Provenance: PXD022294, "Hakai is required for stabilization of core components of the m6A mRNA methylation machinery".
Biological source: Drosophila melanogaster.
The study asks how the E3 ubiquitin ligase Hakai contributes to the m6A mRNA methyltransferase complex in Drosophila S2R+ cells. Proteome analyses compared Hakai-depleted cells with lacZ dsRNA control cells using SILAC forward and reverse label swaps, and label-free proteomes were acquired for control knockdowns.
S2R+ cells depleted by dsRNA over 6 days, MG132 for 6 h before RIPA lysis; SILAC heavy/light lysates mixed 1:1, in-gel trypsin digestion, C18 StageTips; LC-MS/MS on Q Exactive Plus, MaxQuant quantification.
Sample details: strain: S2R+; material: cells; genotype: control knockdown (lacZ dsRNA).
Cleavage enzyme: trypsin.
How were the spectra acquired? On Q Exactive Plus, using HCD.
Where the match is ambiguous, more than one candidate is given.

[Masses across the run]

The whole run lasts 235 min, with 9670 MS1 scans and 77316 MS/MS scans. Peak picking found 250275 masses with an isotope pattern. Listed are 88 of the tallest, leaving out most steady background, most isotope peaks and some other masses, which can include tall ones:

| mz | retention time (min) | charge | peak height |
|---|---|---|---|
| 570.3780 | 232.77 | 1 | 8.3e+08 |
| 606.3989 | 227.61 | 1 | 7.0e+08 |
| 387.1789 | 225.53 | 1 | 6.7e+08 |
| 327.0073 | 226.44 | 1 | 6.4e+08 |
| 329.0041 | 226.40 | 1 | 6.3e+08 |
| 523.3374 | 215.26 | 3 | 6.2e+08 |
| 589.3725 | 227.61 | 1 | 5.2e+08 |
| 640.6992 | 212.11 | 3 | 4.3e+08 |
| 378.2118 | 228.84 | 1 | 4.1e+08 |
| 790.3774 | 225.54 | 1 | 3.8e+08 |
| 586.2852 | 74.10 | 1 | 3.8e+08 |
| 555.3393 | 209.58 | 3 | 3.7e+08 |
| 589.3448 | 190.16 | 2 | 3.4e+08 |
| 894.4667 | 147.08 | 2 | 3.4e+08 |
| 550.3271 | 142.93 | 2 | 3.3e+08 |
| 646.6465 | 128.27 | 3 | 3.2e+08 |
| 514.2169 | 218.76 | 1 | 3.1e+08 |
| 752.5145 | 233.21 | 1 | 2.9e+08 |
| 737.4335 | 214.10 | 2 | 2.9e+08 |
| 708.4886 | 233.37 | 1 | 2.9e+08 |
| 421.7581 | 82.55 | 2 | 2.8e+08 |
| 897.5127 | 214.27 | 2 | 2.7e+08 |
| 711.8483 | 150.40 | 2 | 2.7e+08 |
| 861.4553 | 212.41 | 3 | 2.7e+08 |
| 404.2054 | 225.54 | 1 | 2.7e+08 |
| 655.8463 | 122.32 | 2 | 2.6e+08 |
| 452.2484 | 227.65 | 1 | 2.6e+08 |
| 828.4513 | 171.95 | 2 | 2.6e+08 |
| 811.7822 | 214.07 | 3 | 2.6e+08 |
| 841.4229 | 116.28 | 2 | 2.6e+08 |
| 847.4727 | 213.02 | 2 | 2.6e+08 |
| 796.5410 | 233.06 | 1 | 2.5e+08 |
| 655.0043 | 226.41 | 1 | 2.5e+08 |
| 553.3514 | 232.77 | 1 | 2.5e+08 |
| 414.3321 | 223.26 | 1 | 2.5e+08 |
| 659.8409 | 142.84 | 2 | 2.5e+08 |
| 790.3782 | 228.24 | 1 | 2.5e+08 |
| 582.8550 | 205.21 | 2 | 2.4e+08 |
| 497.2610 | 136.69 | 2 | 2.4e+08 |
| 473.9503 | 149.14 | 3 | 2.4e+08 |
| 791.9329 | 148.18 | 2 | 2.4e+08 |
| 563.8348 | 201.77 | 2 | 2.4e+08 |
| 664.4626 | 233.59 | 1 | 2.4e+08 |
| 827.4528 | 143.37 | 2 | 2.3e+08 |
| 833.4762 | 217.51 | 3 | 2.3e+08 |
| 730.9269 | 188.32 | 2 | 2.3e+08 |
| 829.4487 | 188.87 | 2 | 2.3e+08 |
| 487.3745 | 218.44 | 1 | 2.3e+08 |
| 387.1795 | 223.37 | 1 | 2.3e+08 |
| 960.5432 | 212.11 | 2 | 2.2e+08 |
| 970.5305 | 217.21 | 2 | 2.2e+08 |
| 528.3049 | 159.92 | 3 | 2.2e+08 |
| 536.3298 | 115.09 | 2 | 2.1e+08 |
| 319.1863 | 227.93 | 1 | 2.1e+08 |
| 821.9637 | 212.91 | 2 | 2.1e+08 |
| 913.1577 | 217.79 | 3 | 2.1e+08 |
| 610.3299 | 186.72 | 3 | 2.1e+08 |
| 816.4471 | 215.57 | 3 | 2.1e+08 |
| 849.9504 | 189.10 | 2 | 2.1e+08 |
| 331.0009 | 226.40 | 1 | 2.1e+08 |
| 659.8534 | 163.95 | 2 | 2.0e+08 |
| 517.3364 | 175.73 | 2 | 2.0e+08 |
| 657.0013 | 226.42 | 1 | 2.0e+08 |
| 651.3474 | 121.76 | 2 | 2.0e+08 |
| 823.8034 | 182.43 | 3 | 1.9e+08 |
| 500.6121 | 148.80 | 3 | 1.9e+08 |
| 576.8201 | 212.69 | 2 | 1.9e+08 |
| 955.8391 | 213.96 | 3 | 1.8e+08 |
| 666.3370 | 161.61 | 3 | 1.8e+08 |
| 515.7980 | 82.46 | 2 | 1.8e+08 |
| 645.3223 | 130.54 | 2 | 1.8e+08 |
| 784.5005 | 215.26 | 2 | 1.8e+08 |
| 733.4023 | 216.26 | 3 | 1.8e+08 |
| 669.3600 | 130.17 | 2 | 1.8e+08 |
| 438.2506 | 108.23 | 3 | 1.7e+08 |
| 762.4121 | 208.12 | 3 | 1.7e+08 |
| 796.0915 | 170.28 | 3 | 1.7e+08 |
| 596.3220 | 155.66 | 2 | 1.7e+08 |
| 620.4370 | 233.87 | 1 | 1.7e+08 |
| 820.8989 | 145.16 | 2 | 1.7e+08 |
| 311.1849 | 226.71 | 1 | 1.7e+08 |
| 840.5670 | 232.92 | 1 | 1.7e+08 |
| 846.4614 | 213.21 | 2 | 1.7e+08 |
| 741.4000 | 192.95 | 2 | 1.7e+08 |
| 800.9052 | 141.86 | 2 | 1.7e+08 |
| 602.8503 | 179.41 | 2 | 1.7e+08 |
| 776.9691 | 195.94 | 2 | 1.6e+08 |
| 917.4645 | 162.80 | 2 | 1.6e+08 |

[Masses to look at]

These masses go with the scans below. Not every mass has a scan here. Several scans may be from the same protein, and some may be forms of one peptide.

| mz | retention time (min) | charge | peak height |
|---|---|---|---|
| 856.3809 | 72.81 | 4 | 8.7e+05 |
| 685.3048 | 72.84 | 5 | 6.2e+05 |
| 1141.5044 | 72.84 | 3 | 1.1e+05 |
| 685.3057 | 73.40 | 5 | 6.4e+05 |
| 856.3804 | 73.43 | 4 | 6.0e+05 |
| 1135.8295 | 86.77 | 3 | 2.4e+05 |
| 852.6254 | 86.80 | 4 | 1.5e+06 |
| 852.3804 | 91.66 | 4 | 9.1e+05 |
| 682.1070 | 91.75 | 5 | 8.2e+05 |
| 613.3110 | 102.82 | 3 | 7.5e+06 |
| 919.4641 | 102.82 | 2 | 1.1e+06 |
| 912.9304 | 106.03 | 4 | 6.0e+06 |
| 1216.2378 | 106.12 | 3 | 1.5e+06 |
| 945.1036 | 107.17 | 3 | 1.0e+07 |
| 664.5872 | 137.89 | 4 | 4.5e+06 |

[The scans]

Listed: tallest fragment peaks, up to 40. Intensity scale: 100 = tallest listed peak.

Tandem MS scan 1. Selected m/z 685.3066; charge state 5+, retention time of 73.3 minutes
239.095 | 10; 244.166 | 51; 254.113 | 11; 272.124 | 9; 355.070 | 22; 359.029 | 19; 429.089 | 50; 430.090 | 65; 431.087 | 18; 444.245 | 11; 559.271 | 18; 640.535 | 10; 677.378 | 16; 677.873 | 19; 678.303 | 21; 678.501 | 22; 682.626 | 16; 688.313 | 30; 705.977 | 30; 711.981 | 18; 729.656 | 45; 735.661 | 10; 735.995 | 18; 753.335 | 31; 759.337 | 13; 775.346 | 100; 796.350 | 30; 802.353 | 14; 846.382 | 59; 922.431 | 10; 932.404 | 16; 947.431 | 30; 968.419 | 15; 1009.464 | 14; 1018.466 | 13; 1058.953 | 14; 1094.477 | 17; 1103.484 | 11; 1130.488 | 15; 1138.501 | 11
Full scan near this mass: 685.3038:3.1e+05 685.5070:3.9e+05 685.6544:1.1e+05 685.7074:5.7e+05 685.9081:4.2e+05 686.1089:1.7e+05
Shortlist:
#1 QAAAEENQEHKEHM[Oxidation]GQVEAAAEATASEDAEPK	90%
Source protein: SD02803p (fmt, Q95R81)
Matched peaks:
239.095 | 10 [unknown]; 244.166 | 51 [y2]; 254.113 | 11 [b3-17]; 272.124 | 9 [int. AAE]; 355.070 | 22 [unknown]; 359.029 | 19 [unknown]; 429.089 | 50 [unknown]; 430.090 | 65 [unknown]; 431.087 | 18 [unknown]; 444.245 | 11 [y4]; 559.271 | 18 [y5]; 640.535 | 10 [unknown]; 677.378 | 16 [unknown]; 677.873 | 19 [unknown]; 678.303 | 21 [unknown]; 678.501 | 22 [unknown]; 682.626 | 16 [unknown]; 688.313 | 30 [y6]; 705.977 | 30 [unknown]; 711.981 | 18 [b19^3]; 729.656 | 45 [y21^3]; 735.661 | 10 [b20^3]; 735.995 | 18 [b20^3 13C]; 753.335 | 31 [unknown]; 759.337 | 13 [b21^3]; 775.346 | 100 [y7]; 796.350 | 30 [unknown]; 802.353 | 14 [b22^3]; 846.382 | 59 [y8]; 922.431 | 10 [unknown]; 932.404 | 16 [unknown]; 947.431 | 30 [y9]; 968.419 | 15 [unknown]; 1009.464 | 14 [unknown]; 1018.466 | 13 [y10]; 1058.953 | 14 [b19-17^2]; 1094.477 | 17 [b20-17^2]; 1103.484 | 11 [unknown]; 1130.488 | 15 [y11-17]; 1138.501 | 11 [b21^2]

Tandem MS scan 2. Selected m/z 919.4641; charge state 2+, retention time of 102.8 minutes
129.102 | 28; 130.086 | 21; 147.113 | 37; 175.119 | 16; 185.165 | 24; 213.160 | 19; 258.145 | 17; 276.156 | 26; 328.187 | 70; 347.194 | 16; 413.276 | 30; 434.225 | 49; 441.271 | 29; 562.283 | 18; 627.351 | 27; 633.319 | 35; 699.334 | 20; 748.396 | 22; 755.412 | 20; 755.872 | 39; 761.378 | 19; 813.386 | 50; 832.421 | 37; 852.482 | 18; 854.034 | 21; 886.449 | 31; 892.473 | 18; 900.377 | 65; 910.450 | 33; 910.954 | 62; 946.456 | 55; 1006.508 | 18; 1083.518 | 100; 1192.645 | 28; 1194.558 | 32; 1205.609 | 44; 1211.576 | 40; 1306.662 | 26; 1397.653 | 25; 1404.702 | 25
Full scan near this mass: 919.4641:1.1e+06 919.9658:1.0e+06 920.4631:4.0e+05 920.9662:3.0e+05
Shortlist:
#1 LVDLWQHNAQAQSAEK	99%
Source protein: SD02803p (fmt, Q95R81)
Matched peaks:
129.102 | 28 [y1-18]; 130.086 | 21 [y1-17]; 147.113 | 37 [y1]; 175.119 | 16 [unknown]; 185.165 | 24 [a2]; 213.160 | 19 [b2]; 258.145 | 17 [y2-18]; 276.156 | 26 [y2]; 328.187 | 70 [b3]; 347.194 | 16 [y3]; 413.276 | 30 [a4]; 434.225 | 49 [y4]; 441.271 | 29 [b4]; 562.283 | 18 [y5]; 627.351 | 27 [b5]; 633.319 | 35 [y6]; 699.334 | 20 [y12^2]; 748.396 | 22 [unknown]; 755.412 | 20 [b6]; 755.872 | 39 [y13^2]; 761.378 | 19 [y7]; 813.386 | 50 [y14^2]; 832.421 | 37 [y8]; 852.482 | 18 [unknown]; 854.034 | 21 [unknown]; 886.449 | 31 [unknown]; 892.473 | 18 [b7]; 900.377 | 65 [unknown]; 910.450 | 33 [p-18^2]; 910.954 | 62 [p-17^2]; 946.456 | 55 [y9]; 1006.508 | 18 [b8]; 1083.518 | 100 [y10]; 1192.645 | 28 [unknown]; 1194.558 | 32 [y11-17]; 1205.609 | 44 [b10]; 1211.576 | 40 [y11]; 1306.662 | 26 [unknown]; 1397.653 | 25 [y12]; 1404.702 | 25 [b12]

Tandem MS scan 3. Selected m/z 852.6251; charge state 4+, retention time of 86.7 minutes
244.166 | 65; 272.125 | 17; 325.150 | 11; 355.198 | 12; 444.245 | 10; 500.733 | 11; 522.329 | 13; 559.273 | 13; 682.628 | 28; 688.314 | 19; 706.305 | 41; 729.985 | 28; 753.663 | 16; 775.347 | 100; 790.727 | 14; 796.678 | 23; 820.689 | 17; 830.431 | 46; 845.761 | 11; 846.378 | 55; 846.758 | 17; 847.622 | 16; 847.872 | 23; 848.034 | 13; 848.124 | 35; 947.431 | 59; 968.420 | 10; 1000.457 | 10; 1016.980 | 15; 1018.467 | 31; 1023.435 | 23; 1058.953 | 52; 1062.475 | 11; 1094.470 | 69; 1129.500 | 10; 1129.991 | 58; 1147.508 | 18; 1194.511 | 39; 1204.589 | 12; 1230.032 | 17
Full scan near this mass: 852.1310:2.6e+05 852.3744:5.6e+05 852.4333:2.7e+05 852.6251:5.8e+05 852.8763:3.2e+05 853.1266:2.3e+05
Against scan 1, this peptide measures about 15.03 Da lighter. Recurring here: scan 1's y2, y4, y5, y6, y7, y8, y9 and y10.
Shortlist:
#1 Q[Deamidated]AAAEENQEHKEHMGQVEAAAEATASEDAEPK	60%
#2 QAAAEEN[Deamidated]QEHKEHMGQVEAAAEATASEDAEPK	20%
#3 anything else	20%
Source protein: SD02803p (fmt, Q95R81), if the peptide is right
Matched peaks under the best match:
244.166 | 65 [y2]; 272.125 | 17 [b3]; 325.150 | 11 [b4-18]; 355.198 | 12 [y3-18]; 444.245 | 10 [y4]; 500.733 | 11 [y10-18^2]; 522.329 | 13 [unknown]; 559.273 | 13 [y5]; 682.628 | 28 [unknown]; 688.314 | 19 [y6]; 706.305 | 41 [unknown]; 729.985 | 28 [unknown]; 753.663 | 16 [unknown]; 775.347 | 100 [y7]; 790.727 | 14 [unknown]; 796.678 | 23 [unknown]; 820.689 | 17 [unknown]; 830.431 | 46 [unknown]; 845.761 | 11 [unknown]; 846.378 | 55 [y8]; 846.758 | 17 [unknown]; 847.622 | 16 [unknown]; 847.872 | 23 [unknown]; 848.034 | 13 [unknown]; 848.124 | 35 [p-18^4]; 947.431 | 59 [y9]; 968.420 | 10 [unknown]; 1000.457 | 10 [y10-18]; 1016.980 | 15 [unknown]; 1018.467 | 31 [y10]; 1023.435 | 23 [unknown]; 1058.953 | 52 [unknown]; 1062.475 | 11 [unknown]; 1094.470 | 69 [unknown]; 1129.500 | 10 [y11-18]; 1129.991 | 58 [unknown]; 1147.508 | 18 [y11]; 1194.511 | 39 [unknown]; 1204.589 | 12 [unknown]; 1230.032 | 17 [unknown]

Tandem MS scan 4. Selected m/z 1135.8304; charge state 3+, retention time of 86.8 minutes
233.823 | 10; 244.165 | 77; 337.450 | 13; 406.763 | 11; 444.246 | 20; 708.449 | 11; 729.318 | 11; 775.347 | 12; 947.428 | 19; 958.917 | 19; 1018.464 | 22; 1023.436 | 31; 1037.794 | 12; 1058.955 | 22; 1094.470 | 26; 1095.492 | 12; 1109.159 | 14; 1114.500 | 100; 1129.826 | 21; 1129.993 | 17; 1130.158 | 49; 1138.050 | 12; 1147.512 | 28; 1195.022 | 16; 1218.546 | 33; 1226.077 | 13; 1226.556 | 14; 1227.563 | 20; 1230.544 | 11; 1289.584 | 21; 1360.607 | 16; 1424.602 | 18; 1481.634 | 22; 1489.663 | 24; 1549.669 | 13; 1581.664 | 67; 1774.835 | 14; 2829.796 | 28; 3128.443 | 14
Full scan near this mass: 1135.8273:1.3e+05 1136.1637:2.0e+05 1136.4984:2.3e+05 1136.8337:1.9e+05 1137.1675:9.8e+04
Relative to scan 1, this peptide measures about 17.03 Da lighter. Recurring here: that scan's y2, y4, y7, y9 and y10. Shifted by that mass, divided by the ion's charge: scan 1's b21^2 to 1129.993.
Shortlist:
#1 [Gln->pyro-Glu]-QAAAEENQEHKEHM[Oxidation]GQVEAAAEATASEDAEPK	90%
Source protein: SD02803p (fmt, Q95R81)
Matched peaks:
233.823 | 10 [unknown]; 244.165 | 77 [y2]; 337.450 | 13 [unknown]; 406.763 | 11 [unknown]; 444.246 | 20 [y4]; 708.449 | 11 [unknown]; 729.318 | 11 [unknown]; 775.347 | 12 [y7]; 947.428 | 19 [y9]; 958.917 | 19 [b17^2]; 1018.464 | 22 [y10]; 1023.436 | 31 [b18^2]; 1037.794 | 12 [unknown]; 1058.955 | 22 [b19^2]; 1094.470 | 26 [b20^2]; 1095.492 | 12 [unknown]; 1109.159 | 14 [unknown]; 1114.500 | 100 [p-64^3]; 1129.826 | 21 [p-18^3]; 1129.993 | 17 [b21^2]; 1130.158 | 49 [p-17^3]; 1138.050 | 12 [unknown]; 1147.512 | 28 [y11]; 1195.022 | 16 [unknown]; 1218.546 | 33 [y12]; 1226.077 | 13 [unknown]; 1226.556 | 14 [y23^2]; 1227.563 | 20 [unknown]; 1230.544 | 11 [unknown]; 1289.584 | 21 [y13]; 1360.607 | 16 [unknown]; 1424.602 | 18 [unknown]; 1481.634 | 22 [b28^2]; 1489.663 | 24 [y15]; 1549.669 | 13 [unknown]; 1581.664 | 67 [b30^2]; 1774.835 | 14 [unknown]; 2829.796 | 28 [unknown]; 3128.443 | 14 [unknown]

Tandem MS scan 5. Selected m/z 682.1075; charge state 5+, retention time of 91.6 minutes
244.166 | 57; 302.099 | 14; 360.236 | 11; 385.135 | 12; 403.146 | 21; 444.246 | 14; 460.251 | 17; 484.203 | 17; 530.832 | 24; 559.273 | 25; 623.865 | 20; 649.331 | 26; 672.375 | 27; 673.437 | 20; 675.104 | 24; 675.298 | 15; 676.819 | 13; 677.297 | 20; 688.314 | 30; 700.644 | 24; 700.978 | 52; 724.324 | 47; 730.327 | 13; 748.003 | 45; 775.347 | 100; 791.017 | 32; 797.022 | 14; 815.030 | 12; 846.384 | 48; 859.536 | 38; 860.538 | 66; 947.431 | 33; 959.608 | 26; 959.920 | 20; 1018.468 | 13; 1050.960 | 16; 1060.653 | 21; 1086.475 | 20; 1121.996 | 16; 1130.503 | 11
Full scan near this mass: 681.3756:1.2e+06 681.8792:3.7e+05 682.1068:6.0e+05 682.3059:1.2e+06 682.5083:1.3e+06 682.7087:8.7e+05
Against scan 1, this peptide measures about 16.00 Da lighter. The peaks in common include that scan's y2, y4, y5, y6, y7, y8, y9 and y10. Shifted by that mass, divided by the ion's charge: scan 1's b20^3 to 730.327, b21^2 to 1130.503, b22^3 to 797.022, y21^3 to 724.324.
Shortlist:
#1 QAAAEENQEHKEHMGQVEAAAEATASEDAEPK	90%
Source protein: SD02803p (fmt, Q95R81)
Matched peaks:
244.166 | 57 [y2]; 302.099 | 14 [unknown]; 360.236 | 11 [unknown]; 385.135 | 12 [unknown]; 403.146 | 21 [unknown]; 444.246 | 14 [y4]; 460.251 | 17 [unknown]; 484.203 | 17 [unknown]; 530.832 | 24 [unknown]; 559.273 | 25 [y5]; 623.865 | 20 [unknown]; 649.331 | 26 [unknown]; 672.375 | 27 [unknown]; 673.437 | 20 [unknown]; 675.104 | 24 [unknown]; 675.298 | 15 [unknown]; 676.819 | 13 [unknown]; 677.297 | 20 [unknown]; 688.314 | 30 [y6]; 700.644 | 24 [unknown]; 700.978 | 52 [unknown]; 724.324 | 47 [y21^3]; 730.327 | 13 [b20^3]; 748.003 | 45 [unknown]; 775.347 | 100 [y7]; 791.017 | 32 [unknown]; 797.022 | 14 [b22^3]; 815.030 | 12 [unknown]; 846.384 | 48 [y8]; 859.536 | 38 [unknown]; 860.538 | 66 [unknown]; 947.431 | 33 [y9]; 959.608 | 26 [unknown]; 959.920 | 20 [unknown]; 1018.468 | 13 [y10]; 1050.960 | 16 [b19-17^2]; 1060.653 | 21 [unknown]; 1086.475 | 20 [b20-17^2]; 1121.996 | 16 [b21-17^2]; 1130.503 | 11 [b21^2]
Another precursor seems to contribute: DGETVSVTLVGKR/2 at m/z 680.87, with b3 302.099, y3 360.236, b4 403.146, y6 673.437, y8 859.536

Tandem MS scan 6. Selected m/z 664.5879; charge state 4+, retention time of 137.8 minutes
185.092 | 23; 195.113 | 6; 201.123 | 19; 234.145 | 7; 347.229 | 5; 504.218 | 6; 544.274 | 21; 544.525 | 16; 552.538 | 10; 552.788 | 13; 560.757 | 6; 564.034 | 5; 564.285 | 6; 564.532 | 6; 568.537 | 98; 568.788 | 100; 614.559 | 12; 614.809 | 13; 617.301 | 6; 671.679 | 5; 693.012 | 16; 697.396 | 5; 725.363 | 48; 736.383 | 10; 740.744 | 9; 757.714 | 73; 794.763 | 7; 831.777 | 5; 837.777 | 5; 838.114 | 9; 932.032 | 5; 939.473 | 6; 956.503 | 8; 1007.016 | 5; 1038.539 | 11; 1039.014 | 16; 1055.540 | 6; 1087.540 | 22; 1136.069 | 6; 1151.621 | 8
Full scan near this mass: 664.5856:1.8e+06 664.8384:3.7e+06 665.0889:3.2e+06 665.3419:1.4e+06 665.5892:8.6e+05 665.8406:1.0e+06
Shortlist:
#1 TVPSPPPSEM[Oxidation]QSHLIVNC[Nethylmaleimide]HLISK	90%
Source protein: SD02803p (fmt, Q95R81)
Matched peaks:
185.092 | 23 [unknown]; 195.113 | 6 [unknown]; 201.123 | 19 [b2]; 234.145 | 7 [y2]; 347.229 | 5 [y3]; 504.218 | 6 [unknown]; 544.274 | 21 [unknown]; 544.525 | 16 [unknown]; 552.538 | 10 [unknown]; 552.788 | 13 [unknown]; 560.757 | 6 [unknown]; 564.034 | 5 [unknown]; 564.285 | 6 [unknown]; 564.532 | 6 [unknown]; 568.537 | 98 [unknown]; 568.788 | 100 [unknown]; 614.559 | 12 [y21^4]; 614.809 | 13 [y21^4 13C]; 617.301 | 6 [unknown]; 671.679 | 5 [unknown]; 693.012 | 16 [y17^3]; 697.396 | 5 [unknown]; 725.363 | 48 [y18^3]; 736.383 | 10 [y12-17^2]; 740.744 | 9 [unknown]; 757.714 | 73 [y19^3]; 794.763 | 7 [unknown]; 831.777 | 5 [unknown]; 837.777 | 5 [unknown]; 838.114 | 9 [unknown]; 932.032 | 5 [unknown]; 939.473 | 6 [y7]; 956.503 | 8 [unknown]; 1007.016 | 5 [y17-64^2]; 1038.539 | 11 [y8]; 1039.014 | 16 [y17^2]; 1055.540 | 6 [y18-64^2]; 1087.540 | 22 [y18^2]; 1136.069 | 6 [y19^2]; 1151.621 | 8 [y9]

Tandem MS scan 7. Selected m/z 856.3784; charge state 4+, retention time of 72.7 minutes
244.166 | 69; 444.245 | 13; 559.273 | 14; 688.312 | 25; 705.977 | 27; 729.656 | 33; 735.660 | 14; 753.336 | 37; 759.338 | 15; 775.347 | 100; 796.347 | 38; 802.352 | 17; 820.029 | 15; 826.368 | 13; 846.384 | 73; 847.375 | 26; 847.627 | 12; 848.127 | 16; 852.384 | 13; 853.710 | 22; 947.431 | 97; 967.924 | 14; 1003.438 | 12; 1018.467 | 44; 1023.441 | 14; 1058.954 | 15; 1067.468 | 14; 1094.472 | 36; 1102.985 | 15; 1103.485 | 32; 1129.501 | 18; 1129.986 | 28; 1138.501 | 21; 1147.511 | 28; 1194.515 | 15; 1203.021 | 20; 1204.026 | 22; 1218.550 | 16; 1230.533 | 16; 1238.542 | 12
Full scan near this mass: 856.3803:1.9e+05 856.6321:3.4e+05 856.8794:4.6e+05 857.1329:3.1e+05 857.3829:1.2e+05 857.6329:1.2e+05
The same neutral mass as scan 1, at another charge. Shared peaks include that scan's y4, y5, y6, y7, y8, y9, y10 and y21^3.
Shortlist:
#1 QAAAEENQEHKEHM[Oxidation]GQVEAAAEATASEDAEPK	90%
Source protein: SD02803p (fmt, Q95R81)
Matched peaks:
244.166 | 69 [y2]; 444.245 | 13 [y4]; 559.273 | 14 [y5]; 688.312 | 25 [y6]; 705.977 | 27 [unknown]; 729.656 | 33 [y21^3]; 735.660 | 14 [b20^3]; 753.336 | 37 [unknown]; 759.338 | 15 [b21^3]; 775.347 | 100 [y7]; 796.347 | 38 [unknown]; 802.352 | 17 [b22^3]; 820.029 | 15 [unknown]; 826.368 | 13 [unknown]; 846.384 | 73 [y8]; 847.375 | 26 [unknown]; 847.627 | 12 [unknown]; 848.127 | 16 [unknown]; 852.384 | 13 [unknown]; 853.710 | 22 [unknown]; 947.431 | 97 [y9]; 967.924 | 14 [unknown]; 1003.438 | 12 [unknown]; 1018.467 | 44 [y10]; 1023.441 | 14 [b18-17^2]; 1058.954 | 15 [b19-17^2]; 1067.468 | 14 [b19^2]; 1094.472 | 36 [b20-17^2]; 1102.985 | 15 [b20^2]; 1103.485 | 32 [b20^2 13C]; 1129.501 | 18 [y11-18]; 1129.986 | 28 [b21-17^2]; 1138.501 | 21 [b21^2]; 1147.511 | 28 [y11]; 1194.515 | 15 [b22-17^2]; 1203.021 | 20 [b22^2]; 1204.026 | 22 [unknown]; 1218.550 | 16 [y12]; 1230.533 | 16 [unknown]; 1238.542 | 12 [b23^2]

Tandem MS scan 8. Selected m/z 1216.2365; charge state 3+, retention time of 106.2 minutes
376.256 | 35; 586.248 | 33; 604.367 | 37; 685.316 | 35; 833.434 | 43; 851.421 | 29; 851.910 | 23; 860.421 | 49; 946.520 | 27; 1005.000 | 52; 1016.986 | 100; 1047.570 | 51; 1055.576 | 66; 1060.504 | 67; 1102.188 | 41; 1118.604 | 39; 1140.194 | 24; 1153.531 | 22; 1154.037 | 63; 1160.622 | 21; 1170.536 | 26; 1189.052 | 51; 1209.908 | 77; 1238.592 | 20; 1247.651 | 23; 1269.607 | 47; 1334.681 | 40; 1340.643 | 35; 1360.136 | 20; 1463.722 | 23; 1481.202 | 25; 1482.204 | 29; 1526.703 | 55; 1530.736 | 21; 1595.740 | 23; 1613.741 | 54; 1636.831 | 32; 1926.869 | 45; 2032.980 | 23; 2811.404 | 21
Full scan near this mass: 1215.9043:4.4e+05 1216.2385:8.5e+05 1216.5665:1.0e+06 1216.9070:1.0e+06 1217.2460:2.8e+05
Shortlist:
#1 VQDNEVKNNEVAGESPTDQQESEATLNDLDKTK with an M+1 precursor	99%
Source protein: SD02803p (fmt, Q95R81)
Matched peaks:
376.256 | 35 [y3]; 586.248 | 33 [b5]; 604.367 | 37 [y5]; 685.316 | 35 [b6]; 833.434 | 43 [y7]; 851.421 | 29 [y15-18^2]; 851.910 | 23 [y15-17^2]; 860.421 | 49 [y15^2]; 946.520 | 27 [y8]; 1005.000 | 52 [unknown]; 1016.986 | 100 [y18^2]; 1047.570 | 51 [y9]; 1055.576 | 66 [unknown]; 1060.504 | 67 [y19^2]; 1102.188 | 41 [unknown]; 1118.604 | 39 [y10]; 1140.194 | 24 [y31^3]; 1153.531 | 22 [y21^2]; 1154.037 | 63 [y21^2 13C]; 1160.622 | 21 [unknown]; 1170.536 | 26 [b10]; 1189.052 | 51 [y22^2]; 1209.908 | 77 [p-18^3]; 1238.592 | 20 [y23^2]; 1247.651 | 23 [y11]; 1269.607 | 47 [b11]; 1334.681 | 40 [y12]; 1340.643 | 35 [b12]; 1360.136 | 20 [y25^2]; 1463.722 | 23 [y13]; 1481.202 | 25 [y27^2]; 1482.204 | 29 [unknown]; 1526.703 | 55 [b14]; 1530.736 | 21 [y28^2]; 1595.740 | 23 [b15-18]; 1613.741 | 54 [b15]; 1636.831 | 32 [unknown]; 1926.869 | 45 [b18]; 2032.980 | 23 [y18]; 2811.404 | 21 [unknown]

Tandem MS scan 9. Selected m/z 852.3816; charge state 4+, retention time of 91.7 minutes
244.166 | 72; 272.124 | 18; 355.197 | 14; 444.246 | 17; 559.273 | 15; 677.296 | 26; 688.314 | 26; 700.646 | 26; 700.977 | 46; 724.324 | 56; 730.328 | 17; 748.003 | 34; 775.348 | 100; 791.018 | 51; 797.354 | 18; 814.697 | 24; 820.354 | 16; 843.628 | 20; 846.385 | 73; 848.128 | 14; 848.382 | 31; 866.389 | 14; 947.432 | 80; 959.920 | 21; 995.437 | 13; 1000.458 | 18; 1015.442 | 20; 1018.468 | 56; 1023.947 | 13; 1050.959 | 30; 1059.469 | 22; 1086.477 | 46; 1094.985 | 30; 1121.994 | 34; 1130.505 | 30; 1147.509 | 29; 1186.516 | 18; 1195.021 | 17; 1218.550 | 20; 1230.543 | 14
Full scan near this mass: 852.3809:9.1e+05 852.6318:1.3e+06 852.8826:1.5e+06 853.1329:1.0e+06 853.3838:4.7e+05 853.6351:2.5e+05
Same neutral mass as scan 5, at another charge and at about the same time. Shared peaks include that scan's y4, y5, y6, y7, y8, y9, y10 and y21^3.
Shortlist:
#1 QAAAEENQEHKEHMGQVEAAAEATASEDAEPK	90%
Source protein: SD02803p (fmt, Q95R81)
Matched peaks:
244.166 | 72 [y2]; 272.124 | 18 [int. AAE]; 355.197 | 14 [y3-18]; 444.246 | 17 [y4]; 559.273 | 15 [y5]; 677.296 | 26 [unknown]; 688.314 | 26 [y6]; 700.646 | 26 [unknown]; 700.977 | 46 [unknown]; 724.324 | 56 [y21^3]; 730.328 | 17 [b20^3]; 748.003 | 34 [unknown]; 775.348 | 100 [y7]; 791.018 | 51 [unknown]; 797.354 | 18 [unknown]; 814.697 | 24 [unknown]; 820.354 | 16 [unknown]; 843.628 | 20 [unknown]; 846.385 | 73 [y8]; 848.128 | 14 [p-17^4]; 848.382 | 31 [p-17^4 13C]; 866.389 | 14 [unknown]; 947.432 | 80 [y9]; 959.920 | 21 [unknown]; 995.437 | 13 [unknown]; 1000.458 | 18 [y10-18]; 1015.442 | 20 [b18-17^2]; 1018.468 | 56 [y10]; 1023.947 | 13 [b18^2]; 1050.959 | 30 [b19-17^2]; 1059.469 | 22 [b19^2]; 1086.477 | 46 [b20-17^2]; 1094.985 | 30 [b20^2]; 1121.994 | 34 [b21-17^2]; 1130.505 | 30 [b21^2]; 1147.509 | 29 [y11]; 1186.516 | 18 [b22-17^2]; 1195.021 | 17 [b22^2]; 1218.550 | 20 [y12]; 1230.543 | 14 [b23^2]

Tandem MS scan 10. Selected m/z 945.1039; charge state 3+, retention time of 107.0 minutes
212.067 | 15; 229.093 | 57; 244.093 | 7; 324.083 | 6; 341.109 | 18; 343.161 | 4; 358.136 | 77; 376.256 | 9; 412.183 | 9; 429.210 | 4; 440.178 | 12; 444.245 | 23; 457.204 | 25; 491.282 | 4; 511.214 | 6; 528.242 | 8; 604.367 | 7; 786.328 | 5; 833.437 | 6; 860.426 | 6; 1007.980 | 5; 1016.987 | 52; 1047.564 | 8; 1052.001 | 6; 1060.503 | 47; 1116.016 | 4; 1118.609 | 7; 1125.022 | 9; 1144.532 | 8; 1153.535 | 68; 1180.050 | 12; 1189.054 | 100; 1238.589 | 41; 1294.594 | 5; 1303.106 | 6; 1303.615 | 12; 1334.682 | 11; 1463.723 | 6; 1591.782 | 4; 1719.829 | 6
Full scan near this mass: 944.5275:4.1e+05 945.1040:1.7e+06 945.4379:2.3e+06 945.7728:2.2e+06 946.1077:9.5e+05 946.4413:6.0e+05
Shortlist:
#1 NNEVAGESPTDQQESEATLNDLDKTK	99%
Source protein: SD02803p (fmt, Q95R81)
Matched peaks:
212.067 | 15 [b2-17]; 229.093 | 57 [b2]; 244.093 | 7 [int. NE]; 324.083 | 6 [unknown]; 341.109 | 18 [b3-17]; 343.161 | 4 [int. NEV]; 358.136 | 77 [b3]; 376.256 | 9 [y3]; 412.183 | 9 [unknown]; 429.210 | 4 [a4]; 440.178 | 12 [b4-17]; 444.245 | 23 [unknown]; 457.204 | 25 [b4]; 491.282 | 4 [y4]; 511.214 | 6 [b5-17]; 528.242 | 8 [b5]; 604.367 | 7 [y5]; 786.328 | 5 [unknown]; 833.437 | 6 [y7]; 860.426 | 6 [y15^2]; 1007.980 | 5 [y18-18^2]; 1016.987 | 52 [y18^2]; 1047.564 | 8 [y9]; 1052.001 | 6 [unknown]; 1060.503 | 47 [y19^2]; 1116.016 | 4 [y20-18^2]; 1118.609 | 7 [y10]; 1125.022 | 9 [y20^2]; 1144.532 | 8 [y21-18^2]; 1153.535 | 68 [y21^2]; 1180.050 | 12 [y22-18^2]; 1189.054 | 100 [y22^2]; 1238.589 | 41 [y23^2]; 1294.594 | 5 [y24-17^2]; 1303.106 | 6 [y24^2]; 1303.615 | 12 [y24^2 13C]; 1334.682 | 11 [y12]; 1463.723 | 6 [y13]; 1591.782 | 4 [y14]; 1719.829 | 6 [y15]

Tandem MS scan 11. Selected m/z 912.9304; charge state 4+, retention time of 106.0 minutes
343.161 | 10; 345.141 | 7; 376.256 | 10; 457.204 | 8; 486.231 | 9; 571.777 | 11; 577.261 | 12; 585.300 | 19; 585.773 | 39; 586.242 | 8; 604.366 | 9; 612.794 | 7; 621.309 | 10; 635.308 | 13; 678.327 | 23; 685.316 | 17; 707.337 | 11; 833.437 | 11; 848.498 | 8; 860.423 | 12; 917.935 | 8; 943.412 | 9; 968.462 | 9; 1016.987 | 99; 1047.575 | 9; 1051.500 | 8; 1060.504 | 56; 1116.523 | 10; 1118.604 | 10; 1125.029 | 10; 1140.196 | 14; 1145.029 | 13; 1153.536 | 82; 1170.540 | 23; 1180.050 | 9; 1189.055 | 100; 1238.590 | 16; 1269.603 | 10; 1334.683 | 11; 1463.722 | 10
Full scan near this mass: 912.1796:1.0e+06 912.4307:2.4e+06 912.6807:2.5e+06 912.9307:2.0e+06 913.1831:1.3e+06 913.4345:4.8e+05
Shortlist:
#1 VQDNEVKNNEVAGESPTDQQESEATLNDLDKTK with an M+3 precursor	99%
Source protein: SD02803p (fmt, Q95R81)
Matched peaks:
343.161 | 10 [b3]; 345.141 | 7 [int. TDQ]; 376.256 | 10 [y3]; 457.204 | 8 [b4]; 486.231 | 9 [int. KNNE]; 571.777 | 11 [unknown]; 577.261 | 12 [b10-17^2]; 585.300 | 19 [unknown]; 585.773 | 39 [b10^2]; 586.242 | 8 [b5]; 604.366 | 9 [y5]; 612.794 | 7 [unknown]; 621.309 | 10 [unknown]; 635.308 | 13 [b11^2]; 678.327 | 23 [y18^3]; 685.316 | 17 [b6]; 707.337 | 11 [y19^3]; 833.437 | 11 [y7]; 848.498 | 8 [unknown]; 860.423 | 12 [y15^2]; 917.935 | 8 [y16^2]; 943.412 | 9 [unknown]; 968.462 | 9 [y17^2]; 1016.987 | 99 [y18^2]; 1047.575 | 9 [y9]; 1051.500 | 8 [y19-18^2]; 1060.504 | 56 [y19^2]; 1116.523 | 10 [unknown]; 1118.604 | 10 [y10]; 1125.029 | 10 [y20^2]; 1140.196 | 14 [y31^3]; 1145.029 | 13 [y21-17^2]; 1153.536 | 82 [y21^2]; 1170.540 | 23 [b10]; 1180.050 | 9 [y22-18^2]; 1189.055 | 100 [y22^2]; 1238.590 | 16 [y23^2]; 1269.603 | 10 [b11]; 1334.683 | 11 [y12]; 1463.722 | 10 [y13]

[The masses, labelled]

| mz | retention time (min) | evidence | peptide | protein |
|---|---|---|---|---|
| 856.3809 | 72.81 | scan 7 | QAAAEENQEHKEHM[Oxidation]GQVEAAAEATASEDAEPK | fmt |
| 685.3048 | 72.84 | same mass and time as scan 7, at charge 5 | QAAAEENQEHKEHM[Oxidation]GQVEAAAEATASEDAEPK | fmt |
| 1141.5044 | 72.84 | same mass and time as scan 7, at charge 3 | QAAAEENQEHKEHM[Oxidation]GQVEAAAEATASEDAEPK | fmt |
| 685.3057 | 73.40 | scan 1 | QAAAEENQEHKEHM[Oxidation]GQVEAAAEATASEDAEPK | fmt |
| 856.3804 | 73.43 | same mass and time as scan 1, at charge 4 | QAAAEENQEHKEHM[Oxidation]GQVEAAAEATASEDAEPK | fmt |
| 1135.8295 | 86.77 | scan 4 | [Gln->pyro-Glu]-QAAAEENQEHKEHM[Oxidation]GQVEAAAEATASEDAEPK | fmt |
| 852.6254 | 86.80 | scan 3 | Q[Deamidated]AAAEENQEHKEHMGQVEAAAEATASEDAEPK (uncertain) | fmt, if the peptide is right |
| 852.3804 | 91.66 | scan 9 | QAAAEENQEHKEHMGQVEAAAEATASEDAEPK | fmt |
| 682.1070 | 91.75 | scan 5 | QAAAEENQEHKEHMGQVEAAAEATASEDAEPK | fmt |
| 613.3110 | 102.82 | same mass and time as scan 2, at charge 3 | LVDLWQHNAQAQSAEK | fmt |
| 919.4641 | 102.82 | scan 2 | LVDLWQHNAQAQSAEK | fmt |
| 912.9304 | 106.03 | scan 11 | VQDNEVKNNEVAGESPTDQQESEATLNDLDKTK with an M+3 precursor | fmt |
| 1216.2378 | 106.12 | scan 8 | VQDNEVKNNEVAGESPTDQQESEATLNDLDKTK with an M+1 precursor | fmt |
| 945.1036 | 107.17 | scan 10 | NNEVAGESPTDQQESEATLNDLDKTK | fmt |
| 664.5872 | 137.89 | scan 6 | TVPSPPPSEM[Oxidation]QSHLIVNC[Nethylmaleimide]HLISK | fmt |

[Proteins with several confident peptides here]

- Scans 1, 2, 4, 5, 6, 7, 8, 9, 10 and 11: 5 peptides of SD02803p (fmt, Q95R81). These scans cover residues 499-602 of its 987 residues. Scan 3 may belong here too.